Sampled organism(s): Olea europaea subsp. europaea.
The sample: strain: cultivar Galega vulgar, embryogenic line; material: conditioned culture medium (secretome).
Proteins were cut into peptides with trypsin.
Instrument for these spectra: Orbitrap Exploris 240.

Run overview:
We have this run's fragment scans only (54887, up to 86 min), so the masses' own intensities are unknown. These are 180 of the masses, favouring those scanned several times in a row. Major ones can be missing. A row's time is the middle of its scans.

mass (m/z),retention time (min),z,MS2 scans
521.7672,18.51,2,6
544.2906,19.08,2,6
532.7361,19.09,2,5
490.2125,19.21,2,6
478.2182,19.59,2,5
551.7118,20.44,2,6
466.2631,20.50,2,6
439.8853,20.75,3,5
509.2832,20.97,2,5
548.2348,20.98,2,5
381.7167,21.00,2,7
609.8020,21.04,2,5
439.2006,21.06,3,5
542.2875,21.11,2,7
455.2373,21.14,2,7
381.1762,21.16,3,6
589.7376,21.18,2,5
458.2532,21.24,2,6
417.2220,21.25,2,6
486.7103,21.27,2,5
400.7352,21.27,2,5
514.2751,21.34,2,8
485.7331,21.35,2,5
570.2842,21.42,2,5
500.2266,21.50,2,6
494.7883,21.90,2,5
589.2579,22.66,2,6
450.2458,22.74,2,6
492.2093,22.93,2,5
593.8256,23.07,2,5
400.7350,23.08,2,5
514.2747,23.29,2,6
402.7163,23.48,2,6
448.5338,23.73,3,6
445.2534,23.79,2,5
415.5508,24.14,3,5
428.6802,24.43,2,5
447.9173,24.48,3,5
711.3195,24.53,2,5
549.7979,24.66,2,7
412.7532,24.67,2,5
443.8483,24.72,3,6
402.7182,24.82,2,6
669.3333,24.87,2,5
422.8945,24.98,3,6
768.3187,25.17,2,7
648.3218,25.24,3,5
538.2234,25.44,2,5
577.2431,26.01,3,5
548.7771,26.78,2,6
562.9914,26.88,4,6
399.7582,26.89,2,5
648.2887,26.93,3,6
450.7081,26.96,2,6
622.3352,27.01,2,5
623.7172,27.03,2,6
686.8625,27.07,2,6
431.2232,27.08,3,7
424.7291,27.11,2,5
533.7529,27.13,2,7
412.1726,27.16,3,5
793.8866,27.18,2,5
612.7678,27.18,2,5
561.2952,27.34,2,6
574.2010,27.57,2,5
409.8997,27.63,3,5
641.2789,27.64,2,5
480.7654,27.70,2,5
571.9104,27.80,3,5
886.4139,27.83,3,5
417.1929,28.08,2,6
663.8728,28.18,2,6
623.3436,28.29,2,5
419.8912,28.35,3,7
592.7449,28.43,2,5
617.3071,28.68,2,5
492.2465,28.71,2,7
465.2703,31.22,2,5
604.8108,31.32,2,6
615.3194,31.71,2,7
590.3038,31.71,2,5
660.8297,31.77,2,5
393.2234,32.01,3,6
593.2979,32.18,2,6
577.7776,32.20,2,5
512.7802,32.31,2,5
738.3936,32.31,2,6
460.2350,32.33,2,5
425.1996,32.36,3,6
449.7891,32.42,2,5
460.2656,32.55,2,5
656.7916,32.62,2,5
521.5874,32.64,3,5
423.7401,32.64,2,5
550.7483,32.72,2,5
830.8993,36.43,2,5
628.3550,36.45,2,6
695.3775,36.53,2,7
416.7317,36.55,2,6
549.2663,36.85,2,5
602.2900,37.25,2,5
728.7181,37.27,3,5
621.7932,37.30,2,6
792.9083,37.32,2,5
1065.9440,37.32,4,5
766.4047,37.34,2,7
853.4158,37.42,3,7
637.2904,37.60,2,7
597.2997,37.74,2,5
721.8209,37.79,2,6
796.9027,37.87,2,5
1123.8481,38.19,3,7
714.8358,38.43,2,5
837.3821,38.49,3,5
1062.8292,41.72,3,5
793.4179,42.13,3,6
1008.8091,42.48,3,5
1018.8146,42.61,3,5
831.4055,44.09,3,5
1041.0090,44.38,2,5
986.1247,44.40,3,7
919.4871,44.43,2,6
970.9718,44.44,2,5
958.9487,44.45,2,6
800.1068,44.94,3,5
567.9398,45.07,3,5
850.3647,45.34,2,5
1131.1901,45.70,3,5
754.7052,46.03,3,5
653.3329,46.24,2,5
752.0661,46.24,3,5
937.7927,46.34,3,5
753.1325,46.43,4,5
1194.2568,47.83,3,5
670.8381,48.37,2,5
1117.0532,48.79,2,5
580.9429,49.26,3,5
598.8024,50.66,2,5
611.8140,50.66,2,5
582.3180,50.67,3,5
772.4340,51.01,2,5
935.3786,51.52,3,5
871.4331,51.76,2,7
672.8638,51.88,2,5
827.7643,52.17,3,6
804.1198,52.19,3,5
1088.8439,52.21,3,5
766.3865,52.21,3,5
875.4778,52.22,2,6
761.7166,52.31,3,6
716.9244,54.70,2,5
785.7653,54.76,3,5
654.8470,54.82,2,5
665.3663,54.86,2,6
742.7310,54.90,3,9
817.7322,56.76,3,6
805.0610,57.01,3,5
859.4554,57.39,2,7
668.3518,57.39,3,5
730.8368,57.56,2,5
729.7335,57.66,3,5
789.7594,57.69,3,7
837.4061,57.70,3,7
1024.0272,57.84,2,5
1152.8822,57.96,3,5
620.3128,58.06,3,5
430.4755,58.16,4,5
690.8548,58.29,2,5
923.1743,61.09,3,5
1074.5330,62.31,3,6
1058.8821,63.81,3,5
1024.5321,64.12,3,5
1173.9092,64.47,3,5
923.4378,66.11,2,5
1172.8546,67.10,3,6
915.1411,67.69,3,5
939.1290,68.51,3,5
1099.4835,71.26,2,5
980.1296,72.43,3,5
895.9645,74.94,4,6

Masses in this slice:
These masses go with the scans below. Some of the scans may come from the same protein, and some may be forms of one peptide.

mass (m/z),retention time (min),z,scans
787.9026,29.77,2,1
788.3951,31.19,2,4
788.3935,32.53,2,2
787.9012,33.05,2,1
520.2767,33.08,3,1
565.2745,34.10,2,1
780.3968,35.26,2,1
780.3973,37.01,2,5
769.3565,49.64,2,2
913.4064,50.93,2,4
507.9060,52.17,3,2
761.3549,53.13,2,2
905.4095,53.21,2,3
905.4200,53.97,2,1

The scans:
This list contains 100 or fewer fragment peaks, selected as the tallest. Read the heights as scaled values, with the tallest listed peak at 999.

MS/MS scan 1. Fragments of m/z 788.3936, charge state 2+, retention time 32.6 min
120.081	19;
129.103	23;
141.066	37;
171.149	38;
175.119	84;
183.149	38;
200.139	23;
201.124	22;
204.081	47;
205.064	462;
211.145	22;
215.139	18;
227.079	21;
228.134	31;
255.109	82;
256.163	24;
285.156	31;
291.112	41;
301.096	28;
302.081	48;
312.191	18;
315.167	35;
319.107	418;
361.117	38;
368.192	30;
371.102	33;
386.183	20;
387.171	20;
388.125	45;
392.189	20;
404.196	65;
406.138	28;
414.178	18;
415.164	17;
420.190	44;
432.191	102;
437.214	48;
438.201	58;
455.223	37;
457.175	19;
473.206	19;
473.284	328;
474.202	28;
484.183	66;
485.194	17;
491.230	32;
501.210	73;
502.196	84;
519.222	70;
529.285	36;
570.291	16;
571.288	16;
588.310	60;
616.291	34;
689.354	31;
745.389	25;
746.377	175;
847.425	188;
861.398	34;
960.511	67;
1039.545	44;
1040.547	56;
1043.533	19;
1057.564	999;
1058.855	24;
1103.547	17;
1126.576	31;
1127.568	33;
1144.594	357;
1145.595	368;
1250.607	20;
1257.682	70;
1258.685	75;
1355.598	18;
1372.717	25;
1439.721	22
Hits:
* M(ox)GNLSPLTGTN(deam)GQIR: firm, 99%
Peak labels:
| m/z | ion |
|---|---|
| 141.066 | b2-CH4SO+ |
| 175.119 | y1+ |
| 183.149 | PL-CO internal |
| 200.139 | NL-CO internal |
| 201.124 | LS internal |
| 205.064 | b2+ |
| 211.145 | PL internal |
| 215.139 | LT internal |
| 228.134 | NL internal |
| 255.109 | b3-CH4SO+ |
| 285.156 | GNL internal |
| 291.112 | a3+ |
| 301.096 | b3-H2O+ |
| 302.081 | b3-NH3+ |
| 312.191 | PLT internal |
| 315.167 | NLS internal |
| 319.107 | b3+ |
| 368.192 | b4-CH4SO+ |
| 404.196 | a4+ |
| 414.178 | b4-H2O+ |
| 415.164 | b4-NH3+ |
| 432.191 | b4+ |
| 455.223 | b5-CH4SO+ |
| 473.284 | y4+ |
| 491.230 | a5+ |
| 501.210 | b5-H2O+ |
| 502.196 | b5-NH3+ |
| 519.222 | b5+ |
| 529.285 | y10++ |
| 571.288 | y5-NH3+ |
| 588.310 | y5+ |
| 689.354 | y6+ |
| 746.377 | y7+ |
| 847.425 | y8+ |
| 960.511 | y9+ |
| 1039.545 | y10-H2O+ |
| 1040.547 | y10-H2O+ M+1 |
| 1057.564 | y10+ |
| 1126.576 | y11-H2O+ |
| 1127.568 | y11-NH3+ |
| 1144.594 | y11+ |
| 1145.595 | y11+ M+1 |
| 1257.682 | y12+ |
| 1258.685 | y12+ M+1 |

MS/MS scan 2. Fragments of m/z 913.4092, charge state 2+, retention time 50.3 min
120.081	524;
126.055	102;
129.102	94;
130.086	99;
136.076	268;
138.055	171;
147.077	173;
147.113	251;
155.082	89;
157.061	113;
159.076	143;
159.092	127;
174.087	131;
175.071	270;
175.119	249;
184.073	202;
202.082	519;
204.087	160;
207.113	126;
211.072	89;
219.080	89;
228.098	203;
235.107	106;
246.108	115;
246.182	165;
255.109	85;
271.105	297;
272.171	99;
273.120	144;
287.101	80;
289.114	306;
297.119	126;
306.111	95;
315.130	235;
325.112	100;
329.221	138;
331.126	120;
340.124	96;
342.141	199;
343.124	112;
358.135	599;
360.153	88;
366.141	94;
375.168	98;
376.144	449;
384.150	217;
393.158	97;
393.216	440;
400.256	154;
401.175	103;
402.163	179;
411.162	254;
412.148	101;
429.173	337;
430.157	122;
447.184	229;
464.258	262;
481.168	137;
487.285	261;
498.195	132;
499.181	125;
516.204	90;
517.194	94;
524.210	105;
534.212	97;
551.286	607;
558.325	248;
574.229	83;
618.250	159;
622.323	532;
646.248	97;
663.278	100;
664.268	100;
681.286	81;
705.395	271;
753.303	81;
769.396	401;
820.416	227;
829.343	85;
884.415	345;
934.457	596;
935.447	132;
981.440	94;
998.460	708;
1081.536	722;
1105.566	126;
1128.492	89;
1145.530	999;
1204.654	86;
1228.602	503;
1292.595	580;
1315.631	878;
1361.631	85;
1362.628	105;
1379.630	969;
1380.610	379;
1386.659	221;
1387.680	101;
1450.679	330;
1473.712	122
Hits:
* SSNSASFFNDFASAM(ox)VK: firm, 99%
Peak labels:
| m/z | ion |
|---|---|
| 120.081 | immonium F |
| 129.102 | y1-H2O+ |
| 130.086 | y1-NH3+ |
| 147.077 | a2+ |
| 147.113 | y1+ |
| 157.061 | b2-H2O+ |
| 159.076 | SA internal |
| 174.087 | SN-CO internal |
| 175.071 | b2+ |
| 184.073 | SN-H2O internal |
| 202.082 | SN internal |
| 207.113 | SF-CO internal |
| 219.080 | AM(ox) internal |
| 228.098 | SAS-H2O internal |
| 235.107 | SF internal |
| 246.108 | SAS internal |
| 246.182 | y2+ |
| 255.109 | NSA-H2O internal |
| 271.105 | b3-H2O+ |
| 273.120 | NSA internal |
| 289.114 | b3+ |
| 306.111 | SAM(ox) internal |
| 329.221 | y3-CH4SO+ |
| 358.135 | b4-H2O+ |
| 360.153 | SNSA internal |
| 376.144 | b4+ |
| 393.216 | y3+ |
| 400.256 | y4-CH4SO+ |
| 429.173 | b5-H2O+ |
| 430.157 | b5-NH3+ |
| 447.184 | b5+ |
| 464.258 | y4+ |
| 487.285 | y5-CH4SO+ |
| 516.204 | b6-H2O+ |
| 517.194 | b6-NH3+ |
| 524.210 | FFND internal |
| 534.212 | b6+ |
| 551.286 | y5+ |
| 558.325 | y6-CH4SO+ |
| 622.323 | y6+ |
| 663.278 | b7-H2O+ |
| 681.286 | b7+ |
| 705.395 | y7-CH4SO+ |
| 769.396 | y7+ |
| 820.416 | y8-CH4SO+ |
| 884.415 | y8+ |
| 934.457 | y9-CH4SO+ |
| 981.440 | y9-NH3+ |
| 998.460 | y9+ |
| 1081.536 | y10-CH4SO+ |
| 1145.530 | y10+ |
| 1228.602 | y11-CH4SO+ |
| 1292.595 | y11+ |
| 1315.631 | y12-CH4SO+ |
| 1361.631 | y12-H2O+ |
| 1362.628 | y12-H2O+ M+1 |
| 1379.630 | y12+ |
| 1450.679 | y13+ |

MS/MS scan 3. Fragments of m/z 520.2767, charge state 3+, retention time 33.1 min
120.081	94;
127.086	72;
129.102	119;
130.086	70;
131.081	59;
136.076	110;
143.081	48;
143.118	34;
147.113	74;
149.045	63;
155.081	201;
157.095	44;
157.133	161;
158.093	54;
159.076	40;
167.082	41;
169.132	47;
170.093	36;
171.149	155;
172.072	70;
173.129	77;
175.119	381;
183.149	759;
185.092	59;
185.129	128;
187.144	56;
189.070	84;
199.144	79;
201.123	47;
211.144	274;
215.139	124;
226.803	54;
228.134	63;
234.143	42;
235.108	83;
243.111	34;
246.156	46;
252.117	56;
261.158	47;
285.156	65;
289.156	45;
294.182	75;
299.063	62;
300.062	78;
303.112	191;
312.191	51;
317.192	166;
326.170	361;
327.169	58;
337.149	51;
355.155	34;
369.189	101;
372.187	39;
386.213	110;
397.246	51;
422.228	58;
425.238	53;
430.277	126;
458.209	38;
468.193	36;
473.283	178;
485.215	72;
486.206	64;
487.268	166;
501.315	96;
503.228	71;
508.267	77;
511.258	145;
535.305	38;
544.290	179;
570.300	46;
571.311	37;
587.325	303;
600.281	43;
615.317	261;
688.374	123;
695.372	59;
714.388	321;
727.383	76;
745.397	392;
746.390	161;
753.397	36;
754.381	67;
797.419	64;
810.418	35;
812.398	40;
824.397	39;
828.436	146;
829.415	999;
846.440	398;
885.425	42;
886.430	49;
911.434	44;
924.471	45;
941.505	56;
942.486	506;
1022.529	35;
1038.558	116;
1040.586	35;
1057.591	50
Hits:
* MGNLSPLTGTNGQIR: good, 90%
Peak labels:
| m/z | ion |
|---|---|
| 158.093 | y1-NH3+ |
| 175.119 | y1+ |
| 189.070 | b2+ |
| 285.156 | GNL internal |
| 294.182 | PLT-H2O internal |
| 303.112 | b3+ |
| 312.191 | PLT internal |
| 372.187 | GNLS internal |
| 473.283 | y4+ |
| 485.215 | b5-H2O+ |
| 486.206 | b5-NH3+ |
| 503.228 | b5+ |
| 570.300 | y5-NH3+ |
| 587.325 | y5+ |
| 600.281 | b6+ |
| 688.374 | y6+ |
| 714.388 | y14++ |
| 727.383 | y7-H2O+ |
| 745.397 | y7+ |
| 828.436 | y8-H2O+ |
| 829.415 | y8-NH3+ |
| 846.440 | y8+ |

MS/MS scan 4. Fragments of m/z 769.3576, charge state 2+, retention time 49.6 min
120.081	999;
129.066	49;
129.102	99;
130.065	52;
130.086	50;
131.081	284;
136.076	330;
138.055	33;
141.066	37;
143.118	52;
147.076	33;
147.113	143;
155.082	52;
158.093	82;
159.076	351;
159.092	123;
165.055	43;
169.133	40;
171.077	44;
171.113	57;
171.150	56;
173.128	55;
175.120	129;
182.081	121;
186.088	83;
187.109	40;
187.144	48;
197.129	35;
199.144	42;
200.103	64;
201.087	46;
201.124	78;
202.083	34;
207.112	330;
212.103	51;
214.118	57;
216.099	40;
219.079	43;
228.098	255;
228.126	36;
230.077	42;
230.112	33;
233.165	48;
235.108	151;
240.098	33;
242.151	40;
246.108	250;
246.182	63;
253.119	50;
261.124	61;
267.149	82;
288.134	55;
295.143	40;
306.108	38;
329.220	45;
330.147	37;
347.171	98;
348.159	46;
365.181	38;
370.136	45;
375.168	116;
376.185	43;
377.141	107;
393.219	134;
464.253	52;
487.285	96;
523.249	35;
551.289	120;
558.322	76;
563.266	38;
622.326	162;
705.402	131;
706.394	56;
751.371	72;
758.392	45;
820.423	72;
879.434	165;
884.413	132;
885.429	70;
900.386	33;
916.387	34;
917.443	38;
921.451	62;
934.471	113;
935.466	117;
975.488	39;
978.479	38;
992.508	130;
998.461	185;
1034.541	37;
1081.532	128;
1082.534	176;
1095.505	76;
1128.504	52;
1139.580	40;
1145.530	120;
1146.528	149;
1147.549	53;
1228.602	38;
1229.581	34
Against scan 2, the neutral mass is about 288.10 Da lighter. Shared peaks include scan 2's y2+, y3+, y4+, y5+, y6+, y8+, y9+ and y10+. Shifted by that mass: that scan's b5+ to 159.076 (b2+ here), b6+ to 246.108 (b3+ here).
Hits:
* SASFFNDFASAM(ox)VK: firm, 99%
Peak labels:
| m/z | ion |
|---|---|
| 120.081 | immonium F |
| 129.102 | y1-H2O+ |
| 130.086 | y1-NH3+ |
| 131.081 | a2+ |
| 141.066 | b2-H2O+ |
| 147.113 | y1+ |
| 159.076 | b2+ |
| 212.103 | ASA-H2O internal |
| 228.098 | b3-H2O+ |
| 230.112 | ASA internal |
| 246.108 | b3+ |
| 246.182 | y2+ |
| 329.220 | y3-CH4SO+ |
| 375.168 | b4-H2O+ |
| 376.185 | y3-NH3+ |
| 393.219 | y3+ |
| 464.253 | y4+ |
| 487.285 | y5-CH4SO+ |
| 551.289 | y5+ |
| 558.322 | y6-CH4SO+ |
| 622.326 | y6+ |
| 751.371 | y7-H2O+ |
| 820.423 | y8-CH4SO+ |
| 884.413 | y8+ |
| 916.387 | b8+ |
| 998.461 | y9+ |
| 1081.532 | y10-CH4SO+ |
| 1128.504 | y10-NH3+ |
| 1145.530 | y10+ |
| 1146.528 | y10+ M+1 |
| 1228.602 | y11-CH4SO+ |

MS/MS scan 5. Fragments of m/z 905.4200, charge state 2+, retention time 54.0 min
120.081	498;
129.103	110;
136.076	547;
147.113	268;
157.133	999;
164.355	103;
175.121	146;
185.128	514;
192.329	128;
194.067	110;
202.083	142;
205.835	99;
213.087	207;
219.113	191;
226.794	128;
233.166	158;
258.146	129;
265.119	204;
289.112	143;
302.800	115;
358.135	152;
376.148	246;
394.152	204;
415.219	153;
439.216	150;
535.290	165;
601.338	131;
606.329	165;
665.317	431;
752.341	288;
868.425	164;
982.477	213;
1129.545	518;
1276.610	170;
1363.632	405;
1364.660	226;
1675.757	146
Compared with scan 2, this peptide measures about 15.98 Da lighter. Shared peaks include that scan's b3+, b4+ and y1+. Shifted by that mass: scan 2's y8+ to 868.425, y9+ to 982.477, y10+ to 1129.545, y11+ to 1276.610, y12+ to 1363.632.
Hits:
* SSNSASFFNDFASAMVK: good, 90%
Peak labels:
| m/z | ion |
|---|---|
| 120.081 | immonium F |
| 129.103 | y1-H2O+ |
| 147.113 | y1+ |
| 289.112 | b3+ |
| 358.135 | b4-H2O+ |
| 376.148 | b4+ |
| 535.290 | y5+ |
| 606.329 | y6+ |
| 752.341 | y14-H2O++ |
| 868.425 | y8+ |
| 982.477 | y9+ |
| 1129.545 | y10+ |
| 1276.610 | y11+ |
| 1363.632 | y12+ |

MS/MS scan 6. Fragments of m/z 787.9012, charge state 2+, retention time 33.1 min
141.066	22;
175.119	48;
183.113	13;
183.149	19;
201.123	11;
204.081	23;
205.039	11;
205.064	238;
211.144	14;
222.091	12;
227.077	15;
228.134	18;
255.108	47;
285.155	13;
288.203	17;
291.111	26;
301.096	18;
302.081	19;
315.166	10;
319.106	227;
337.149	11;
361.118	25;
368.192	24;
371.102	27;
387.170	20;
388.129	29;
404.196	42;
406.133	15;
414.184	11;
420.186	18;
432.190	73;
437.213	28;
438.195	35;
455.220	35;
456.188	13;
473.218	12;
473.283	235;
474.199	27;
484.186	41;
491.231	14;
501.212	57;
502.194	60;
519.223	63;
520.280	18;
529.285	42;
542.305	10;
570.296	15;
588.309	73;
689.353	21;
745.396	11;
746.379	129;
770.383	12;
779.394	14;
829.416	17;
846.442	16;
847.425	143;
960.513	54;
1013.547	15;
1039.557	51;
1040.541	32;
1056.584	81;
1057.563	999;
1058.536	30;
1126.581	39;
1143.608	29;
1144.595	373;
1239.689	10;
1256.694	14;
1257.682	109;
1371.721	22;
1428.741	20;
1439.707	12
Compared with scan 1, this peptide measures about 0.98 Da lighter. The peaks in common include that scan's b2+, b3+, b4+, b5+, y1+ and y4+. Shifted by that mass: that scan's y7+ to 745.396, y8+ to 846.442, y10+ to 1056.584, y11+ to 1143.608, y12+ to 1256.694.
Hits:
* M(ox)GNLSPLTGTNGQIR: firm, 99%
Peak labels:
| m/z | ion |
|---|---|
| 141.066 | b2-CH4SO+ |
| 175.119 | y1+ |
| 205.064 | b2+ |
| 255.108 | b3-CH4SO+ |
| 285.155 | GNL internal |
| 288.203 | y2+ |
| 291.111 | a3+ |
| 301.096 | b3-H2O+ |
| 302.081 | b3-NH3+ |
| 315.166 | NLS internal |
| 319.106 | b3+ |
| 368.192 | b4-CH4SO+ |
| 404.196 | a4+ |
| 414.184 | b4-H2O+ |
| 432.190 | b4+ |
| 473.283 | y4+ |
| 491.231 | a5+ |
| 501.212 | b5-H2O+ |
| 502.194 | b5-NH3+ |
| 519.223 | b5+ |
| 520.280 | y10-NH3++ |
| 570.296 | y5-NH3+ |
| 745.396 | y7+ |
| 779.394 | precursor-NH3++ |
| 829.416 | y8-NH3+ |
| 846.442 | y8+ |
| 1039.557 | y10-NH3+ |
| 1056.584 | y10+ |
| 1126.581 | y11-NH3+ |
| 1143.608 | y11+ |
| 1256.694 | y12+ |

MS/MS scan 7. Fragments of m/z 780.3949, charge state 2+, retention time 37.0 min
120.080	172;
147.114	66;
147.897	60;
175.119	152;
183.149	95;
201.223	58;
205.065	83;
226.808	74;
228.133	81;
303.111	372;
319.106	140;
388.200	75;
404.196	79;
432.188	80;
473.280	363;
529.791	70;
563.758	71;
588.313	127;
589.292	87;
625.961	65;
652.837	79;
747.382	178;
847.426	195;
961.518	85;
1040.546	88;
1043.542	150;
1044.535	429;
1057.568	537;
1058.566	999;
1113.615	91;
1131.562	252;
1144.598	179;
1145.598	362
Against scan 3, the neutral mass is about 0.97 Da heavier. Shared peaks include that scan's b3+, y1+ and y4+. Moved by the same mass: scan 3's y8+ to 847.426.
Hits:
* MGNLSPLTGTN(deam)GQIR: firm, 98%
Peak labels:
| m/z | ion |
|---|---|
| 175.119 | y1+ |
| 303.111 | b3+ |
| 473.280 | y4+ |
| 588.313 | y5+ |
| 847.426 | y8+ |
| 1040.546 | y10-NH3+ |
| 1057.568 | y10+ |
| 1144.598 | y11+ |

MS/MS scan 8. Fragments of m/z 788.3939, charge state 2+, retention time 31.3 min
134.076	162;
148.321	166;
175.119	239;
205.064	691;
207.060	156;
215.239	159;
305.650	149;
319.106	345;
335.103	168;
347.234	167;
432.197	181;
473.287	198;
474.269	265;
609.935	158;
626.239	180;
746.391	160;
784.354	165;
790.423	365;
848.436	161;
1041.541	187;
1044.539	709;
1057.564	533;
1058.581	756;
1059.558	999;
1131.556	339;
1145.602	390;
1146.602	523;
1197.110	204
Same precursor as scan 1. Shared peaks include scan 1's b2+, b3+, b4+, y1+, y4+, y7+ and y10+.
Hits:
* M(ox)GNLSPLTGTN(deam)GQIR: good, 95%
Peak labels:
| m/z | ion |
|---|---|
| 175.119 | y1+ |
| 205.064 | b2+ |
| 319.106 | b3+ |
| 432.197 | b4+ |
| 473.287 | y4+ |
| 746.391 | y7+ |
| 1057.564 | y10+ |

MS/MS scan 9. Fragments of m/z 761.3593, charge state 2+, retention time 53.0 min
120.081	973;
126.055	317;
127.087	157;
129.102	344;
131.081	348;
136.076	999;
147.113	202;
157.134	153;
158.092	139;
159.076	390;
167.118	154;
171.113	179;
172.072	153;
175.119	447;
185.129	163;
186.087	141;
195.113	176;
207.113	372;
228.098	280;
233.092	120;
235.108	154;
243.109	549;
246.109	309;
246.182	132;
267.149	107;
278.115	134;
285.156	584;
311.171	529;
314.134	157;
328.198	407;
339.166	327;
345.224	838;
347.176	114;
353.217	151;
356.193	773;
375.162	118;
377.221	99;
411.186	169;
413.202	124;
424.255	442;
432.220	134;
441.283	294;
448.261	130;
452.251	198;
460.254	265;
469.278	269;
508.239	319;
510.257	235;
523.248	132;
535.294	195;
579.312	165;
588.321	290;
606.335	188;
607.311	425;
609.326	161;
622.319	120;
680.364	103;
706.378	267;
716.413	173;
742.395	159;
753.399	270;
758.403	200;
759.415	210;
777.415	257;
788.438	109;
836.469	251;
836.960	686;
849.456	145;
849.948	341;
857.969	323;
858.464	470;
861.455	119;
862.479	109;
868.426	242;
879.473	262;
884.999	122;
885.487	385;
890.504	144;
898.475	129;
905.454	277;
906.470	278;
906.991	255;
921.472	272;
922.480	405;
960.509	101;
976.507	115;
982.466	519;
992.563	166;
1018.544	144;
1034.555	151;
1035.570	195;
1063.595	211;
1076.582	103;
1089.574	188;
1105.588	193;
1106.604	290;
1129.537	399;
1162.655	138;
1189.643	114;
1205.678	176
Against scan 4, this peptide measures about 16.00 Da lighter. Recurring here: that scan's b2+, b3+, y1+ and y2+. Moved by the same mass: that scan's y3+ to 377.221, y4+ to 448.261, y5+ to 535.294, y6+ to 606.335, y8+ to 868.426.
Hits:
* SASFFNDFASAMVK: firm, 99%
Peak labels:
| m/z | ion |
|---|---|
| 120.081 | immonium F |
| 129.102 | y1-H2O+ |
| 131.081 | a2+ |
| 147.113 | y1+ |
| 159.076 | b2+ |
| 228.098 | b3-H2O+ |
| 246.109 | b3+ |
| 246.182 | y2+ |
| 377.221 | y3+ |
| 448.261 | y4+ |
| 535.294 | y5+ |
| 588.321 | y6-H2O+ |
| 606.335 | y6+ |
| 753.399 | y7+ |
| 868.426 | y8+ |
| 982.466 | y9+ |
| 1129.537 | y10+ |

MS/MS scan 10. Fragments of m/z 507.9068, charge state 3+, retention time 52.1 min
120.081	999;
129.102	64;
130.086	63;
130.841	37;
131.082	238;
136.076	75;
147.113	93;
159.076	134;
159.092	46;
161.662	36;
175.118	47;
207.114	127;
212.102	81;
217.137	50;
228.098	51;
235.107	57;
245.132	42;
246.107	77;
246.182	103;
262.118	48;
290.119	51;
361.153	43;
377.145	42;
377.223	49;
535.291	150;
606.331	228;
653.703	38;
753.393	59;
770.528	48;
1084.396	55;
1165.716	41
The same neutral mass as scan 9, in a different charge state. The peaks in common include that scan's b2+, b3+, y1+, y2+, y3+, y5+, y6+ and y7+.
Hits:
* SASFFNDFASAMVK: firm, 99%
Peak labels:
| m/z | ion |
|---|---|
| 120.081 | immonium F |
| 129.102 | y1-H2O+ |
| 130.086 | y1-NH3+ |
| 131.082 | a2+ |
| 147.113 | y1+ |
| 159.076 | b2+ |
| 207.114 | SF-CO internal |
| 228.098 | b3-H2O+ |
| 235.107 | SF internal |
| 246.107 | b3+ |
| 246.182 | y2+ |
| 262.118 | FN internal |
| 290.119 | SAM internal |
| 361.153 | ASAM internal |
| 377.145 | FND internal |
| 377.223 | y3+ |
| 535.291 | y5+ |
| 606.331 | y6+ |
| 753.393 | y7+ |

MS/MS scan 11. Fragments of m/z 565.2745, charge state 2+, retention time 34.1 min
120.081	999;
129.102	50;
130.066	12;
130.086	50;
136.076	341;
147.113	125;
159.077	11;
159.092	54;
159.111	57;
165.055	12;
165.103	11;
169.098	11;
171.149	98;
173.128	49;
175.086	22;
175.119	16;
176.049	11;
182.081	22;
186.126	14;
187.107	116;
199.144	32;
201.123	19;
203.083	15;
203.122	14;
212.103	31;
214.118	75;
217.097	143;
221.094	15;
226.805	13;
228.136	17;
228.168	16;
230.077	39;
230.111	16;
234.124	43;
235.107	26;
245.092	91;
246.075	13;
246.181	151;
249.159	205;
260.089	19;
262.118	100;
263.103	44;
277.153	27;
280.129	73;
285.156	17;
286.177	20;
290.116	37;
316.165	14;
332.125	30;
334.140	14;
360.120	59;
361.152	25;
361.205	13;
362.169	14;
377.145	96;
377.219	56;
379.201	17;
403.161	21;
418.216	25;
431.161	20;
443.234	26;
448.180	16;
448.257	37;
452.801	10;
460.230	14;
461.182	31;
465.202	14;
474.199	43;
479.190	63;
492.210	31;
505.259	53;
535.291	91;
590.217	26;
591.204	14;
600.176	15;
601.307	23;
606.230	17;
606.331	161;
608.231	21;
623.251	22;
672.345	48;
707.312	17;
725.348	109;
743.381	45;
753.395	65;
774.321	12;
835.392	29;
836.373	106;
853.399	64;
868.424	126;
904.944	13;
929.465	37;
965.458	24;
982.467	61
Relative to scan 10, the neutral mass is about 392.16 Da lighter. The peaks in common include scan 10's y1+, y2+, y3+, y5+, y6+ and y7+.
Hits:
* FNDFASAMVK: firm, 99%
Peak labels:
| m/z | ion |
|---|---|
| 120.081 | immonium F |
| 129.102 | y1-H2O+ |
| 130.086 | y1-NH3+ |
| 147.113 | y1+ |
| 159.077 | AS internal |
| 203.083 | AM internal |
| 212.103 | ASA-H2O internal |
| 228.168 | y2-H2O+ |
| 230.077 | ND internal |
| 230.111 | ASA internal |
| 234.124 | a2+ |
| 235.107 | DF-CO internal |
| 245.092 | b2-NH3+ |
| 246.181 | y2+ |
| 262.118 | b2+ |
| 263.103 | DF internal |
| 290.116 | SAM internal |
| 334.140 | DFA internal |
| 360.120 | b3-NH3+ |
| 361.152 | ASAM internal |
| 377.145 | b3+ |
| 377.219 | y3+ |
| 448.180 | NDFA internal |
| 448.257 | y4+ |
| 535.291 | y5+ |
| 606.331 | y6+ |
| 753.395 | y7+ |
| 868.424 | y8+ |
| 982.467 | y9+ |

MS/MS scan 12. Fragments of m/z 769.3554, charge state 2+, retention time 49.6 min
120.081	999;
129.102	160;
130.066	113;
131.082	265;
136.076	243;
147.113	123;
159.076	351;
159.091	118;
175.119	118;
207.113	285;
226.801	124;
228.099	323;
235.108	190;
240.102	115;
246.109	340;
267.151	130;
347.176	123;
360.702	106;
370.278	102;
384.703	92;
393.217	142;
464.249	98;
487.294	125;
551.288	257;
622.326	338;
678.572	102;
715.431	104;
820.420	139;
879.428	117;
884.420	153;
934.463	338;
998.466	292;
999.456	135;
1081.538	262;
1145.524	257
The same precursor as scan 4 and at about the same time. Shared peaks include that scan's y1+, y3+, y4+, y5+, y6+, y8+, y9+ and y10+.
Hits:
* SASFFNDFASAM(ox)VK: firm, 99%
Peak labels:
| m/z | ion |
|---|---|
| 120.081 | immonium F |
| 129.102 | y1-H2O+ |
| 131.082 | a2+ |
| 147.113 | y1+ |
| 159.076 | b2+ |
| 207.113 | SF-CO internal |
| 228.099 | b3-H2O+ |
| 235.108 | SF internal |
| 246.109 | b3+ |
| 393.217 | y3+ |
| 464.249 | y4+ |
| 551.288 | y5+ |
| 622.326 | y6+ |
| 820.420 | y8-CH4SO+ |
| 884.420 | y8+ |
| 934.463 | y9-CH4SO+ |
| 998.466 | y9+ |
| 1081.538 | y10-CH4SO+ |
| 1145.524 | y10+ |

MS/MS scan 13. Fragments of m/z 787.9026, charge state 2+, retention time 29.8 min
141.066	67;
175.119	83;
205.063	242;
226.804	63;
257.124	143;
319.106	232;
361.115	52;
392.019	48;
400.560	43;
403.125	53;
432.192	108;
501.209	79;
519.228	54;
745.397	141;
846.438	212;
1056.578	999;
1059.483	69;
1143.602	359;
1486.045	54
The same precursor as scan 6, but 3 min earlier. The peaks in common include that scan's b3+, b4+, b5+, y1+, y7+, y8+, y10+ and y11+.
Hits:
* M(ox)GNLSPLTGTNGQIR: firm, 99%
Peak labels:
| m/z | ion |
|---|---|
| 141.066 | b2-CH4SO+ |
| 175.119 | y1+ |
| 205.063 | b2+ |
| 319.106 | b3+ |
| 432.192 | b4+ |
| 501.209 | b5-H2O+ |
| 519.228 | b5+ |
| 745.397 | y7+ |
| 846.438 | y8+ |
| 1056.578 | y10+ |
| 1143.602 | y11+ |

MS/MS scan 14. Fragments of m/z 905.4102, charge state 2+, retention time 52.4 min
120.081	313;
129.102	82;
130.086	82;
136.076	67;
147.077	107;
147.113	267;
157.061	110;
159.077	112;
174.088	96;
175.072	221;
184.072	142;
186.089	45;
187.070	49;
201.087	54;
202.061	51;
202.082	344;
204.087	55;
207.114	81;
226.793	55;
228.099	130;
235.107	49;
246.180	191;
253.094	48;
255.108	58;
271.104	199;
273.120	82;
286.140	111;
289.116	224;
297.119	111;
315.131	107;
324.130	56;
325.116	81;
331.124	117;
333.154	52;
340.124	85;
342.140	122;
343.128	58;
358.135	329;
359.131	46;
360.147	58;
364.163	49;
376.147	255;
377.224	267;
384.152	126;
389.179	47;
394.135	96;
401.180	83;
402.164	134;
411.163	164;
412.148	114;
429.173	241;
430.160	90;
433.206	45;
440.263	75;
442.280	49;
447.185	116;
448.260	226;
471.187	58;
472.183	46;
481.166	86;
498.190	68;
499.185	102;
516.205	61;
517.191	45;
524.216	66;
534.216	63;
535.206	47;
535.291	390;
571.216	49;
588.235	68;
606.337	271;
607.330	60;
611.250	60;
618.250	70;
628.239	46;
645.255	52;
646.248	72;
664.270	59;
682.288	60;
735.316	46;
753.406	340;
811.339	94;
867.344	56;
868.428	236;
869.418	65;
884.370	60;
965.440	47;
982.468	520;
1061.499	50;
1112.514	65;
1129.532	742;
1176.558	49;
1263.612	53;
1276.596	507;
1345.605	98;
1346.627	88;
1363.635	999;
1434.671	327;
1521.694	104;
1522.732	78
The same precursor as scan 5, but 2 min earlier. Shared peaks include scan 5's y1+, y5+, y6+, y8+, y9+, y10+, y11+ and y12+.
Hits:
* SSNSASFFNDFASAMVK: firm, 99%
Peak labels:
| m/z | ion |
|---|---|
| 120.081 | immonium F |
| 129.102 | y1-H2O+ |
| 130.086 | y1-NH3+ |
| 147.077 | a2+ |
| 147.113 | y1+ |
| 157.061 | b2-H2O+ |
| 159.077 | SA internal |
| 174.088 | SN-CO internal |
| 175.072 | b2+ |
| 184.072 | SN-H2O internal |
| 202.082 | SN internal |
| 207.114 | SF-CO internal |
| 235.107 | SF internal |
| 246.180 | y2+ |
| 255.108 | NSA-H2O internal |
| 271.104 | b3-H2O+ |
| 273.120 | NSA internal |
| 289.116 | b3+ |
| 358.135 | b4-H2O+ |
| 376.147 | b4+ |
| 377.224 | y3+ |
| 429.173 | b5-H2O+ |
| 430.160 | b5-NH3+ |
| 447.185 | b5+ |
| 448.260 | y4+ |
| 516.205 | b6-H2O+ |
| 517.191 | b6-NH3+ |
| 524.216 | FFND internal |
| 534.216 | b6+ |
| 535.291 | y5+ |
| 606.337 | y6+ |
| 664.270 | b7-NH3+ |
| 753.406 | y7+ |
| 811.339 | b8-NH3+ |
| 868.428 | y8+ |
| 965.440 | y9-NH3+ |
| 982.468 | y9+ |
| 1112.514 | y10-NH3+ |
| 1129.532 | y10+ |
| 1276.596 | y11+ |
| 1345.605 | y12-H2O+ |
| 1346.627 | y12-NH3+ |
| 1363.635 | y12+ |
| 1434.671 | y13+ |
| 1521.694 | y14+ |

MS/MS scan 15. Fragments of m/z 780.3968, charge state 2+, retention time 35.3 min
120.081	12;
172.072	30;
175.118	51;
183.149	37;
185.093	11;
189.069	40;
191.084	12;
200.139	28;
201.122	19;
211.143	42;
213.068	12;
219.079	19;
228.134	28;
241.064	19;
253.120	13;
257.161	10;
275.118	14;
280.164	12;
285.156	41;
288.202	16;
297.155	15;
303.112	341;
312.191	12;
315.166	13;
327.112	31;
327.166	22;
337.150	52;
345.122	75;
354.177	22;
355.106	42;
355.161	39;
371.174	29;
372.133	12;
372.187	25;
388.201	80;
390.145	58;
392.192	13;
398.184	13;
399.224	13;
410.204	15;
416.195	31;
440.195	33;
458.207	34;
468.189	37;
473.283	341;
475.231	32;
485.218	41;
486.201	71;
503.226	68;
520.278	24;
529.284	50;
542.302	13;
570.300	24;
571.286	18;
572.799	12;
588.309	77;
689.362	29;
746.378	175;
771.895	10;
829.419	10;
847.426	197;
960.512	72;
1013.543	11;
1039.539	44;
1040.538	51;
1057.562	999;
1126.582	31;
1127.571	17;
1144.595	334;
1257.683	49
Same precursor as scan 7, but 2 min earlier. Shared peaks include that scan's b3+, y1+, y4+, y5+, y8+, y10+ and y11+.
Hits:
* MGNLSPLTGTN(deam)GQIR: firm, 99%
Peak labels:
| m/z | ion |
|---|---|
| 172.072 | GN internal |
| 175.118 | y1+ |
| 183.149 | PL-CO internal |
| 185.093 | SP internal |
| 189.069 | b2+ |
| 200.139 | NL-CO internal |
| 201.122 | LS internal |
| 211.143 | PL internal |
| 228.134 | NL internal |
| 275.118 | a3+ |
| 285.156 | GNL internal |
| 288.202 | y2+ |
| 297.155 | NLS-H2O internal |
| 303.112 | b3+ |
| 312.191 | PLT internal |
| 315.166 | NLS internal |
| 372.187 | GNLS internal |
| 388.201 | a4+ |
| 398.184 | b4-H2O+ |
| 399.224 | SPLT internal |
| 416.195 | b4+ |
| 473.283 | y4+ |
| 475.231 | a5+ |
| 485.218 | b5-H2O+ |
| 486.201 | b5-NH3+ |
| 503.226 | b5+ |
| 520.278 | y10-H2O++ |
| 529.284 | y10++ |
| 571.286 | y5-NH3+ |
| 572.799 | y11++ |
| 588.309 | y5+ |
| 689.362 | y6+ |
| 746.378 | y7+ |
| 829.419 | y8-H2O+ |
| 847.426 | y8+ |
| 960.512 | y9+ |
| 1040.538 | y10-NH3+ |
| 1057.562 | y10+ |
| 1126.582 | y11-H2O+ |
| 1127.571 | y11-NH3+ |
| 1144.595 | y11+ |
| 1257.683 | y12+ |

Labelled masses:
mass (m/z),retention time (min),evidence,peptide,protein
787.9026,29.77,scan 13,M(ox)GNLSPLTGTNGQIR,peroxidase (A0A8S0U1J7)
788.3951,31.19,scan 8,M(ox)GNLSPLTGTN(deam)GQIR,peroxidase (A0A8S0U1J7)
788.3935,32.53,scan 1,M(ox)GNLSPLTGTN(deam)GQIR,peroxidase (A0A8S0U1J7)
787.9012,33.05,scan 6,M(ox)GNLSPLTGTNGQIR,peroxidase (A0A8S0U1J7)
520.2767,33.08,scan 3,MGNLSPLTGTNGQIR,peroxidase (A0A8S0U1J7)
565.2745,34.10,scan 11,FNDFASAMVK,peroxidase (A0A8S0U1J7)
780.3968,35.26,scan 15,MGNLSPLTGTN(deam)GQIR,peroxidase (A0A8S0U1J7)
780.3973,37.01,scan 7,MGNLSPLTGTN(deam)GQIR,peroxidase (A0A8S0U1J7)
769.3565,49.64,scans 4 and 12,SASFFNDFASAM(ox)VK,peroxidase (A0A8S0U1J7)
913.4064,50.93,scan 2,SSNSASFFNDFASAM(ox)VK,peroxidase (A0A8S0U1J7)
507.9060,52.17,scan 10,SASFFNDFASAMVK,peroxidase (A0A8S0U1J7)
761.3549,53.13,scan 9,SASFFNDFASAMVK,peroxidase (A0A8S0U1J7)
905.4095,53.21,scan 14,SSNSASFFNDFASAMVK,peroxidase (A0A8S0U1J7)
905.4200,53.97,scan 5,SSNSASFFNDFASAMVK,peroxidase (A0A8S0U1J7)

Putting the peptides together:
- Scans 1, 2, 3, 4, 5, 6, 7, 8, 9, 10, 11, 12, 13, 14 and 15: 4 peptides of peroxidase (OLEA9_A024386, A0A8S0U1J7). These scans cover residues 213-244 of its 251 residues.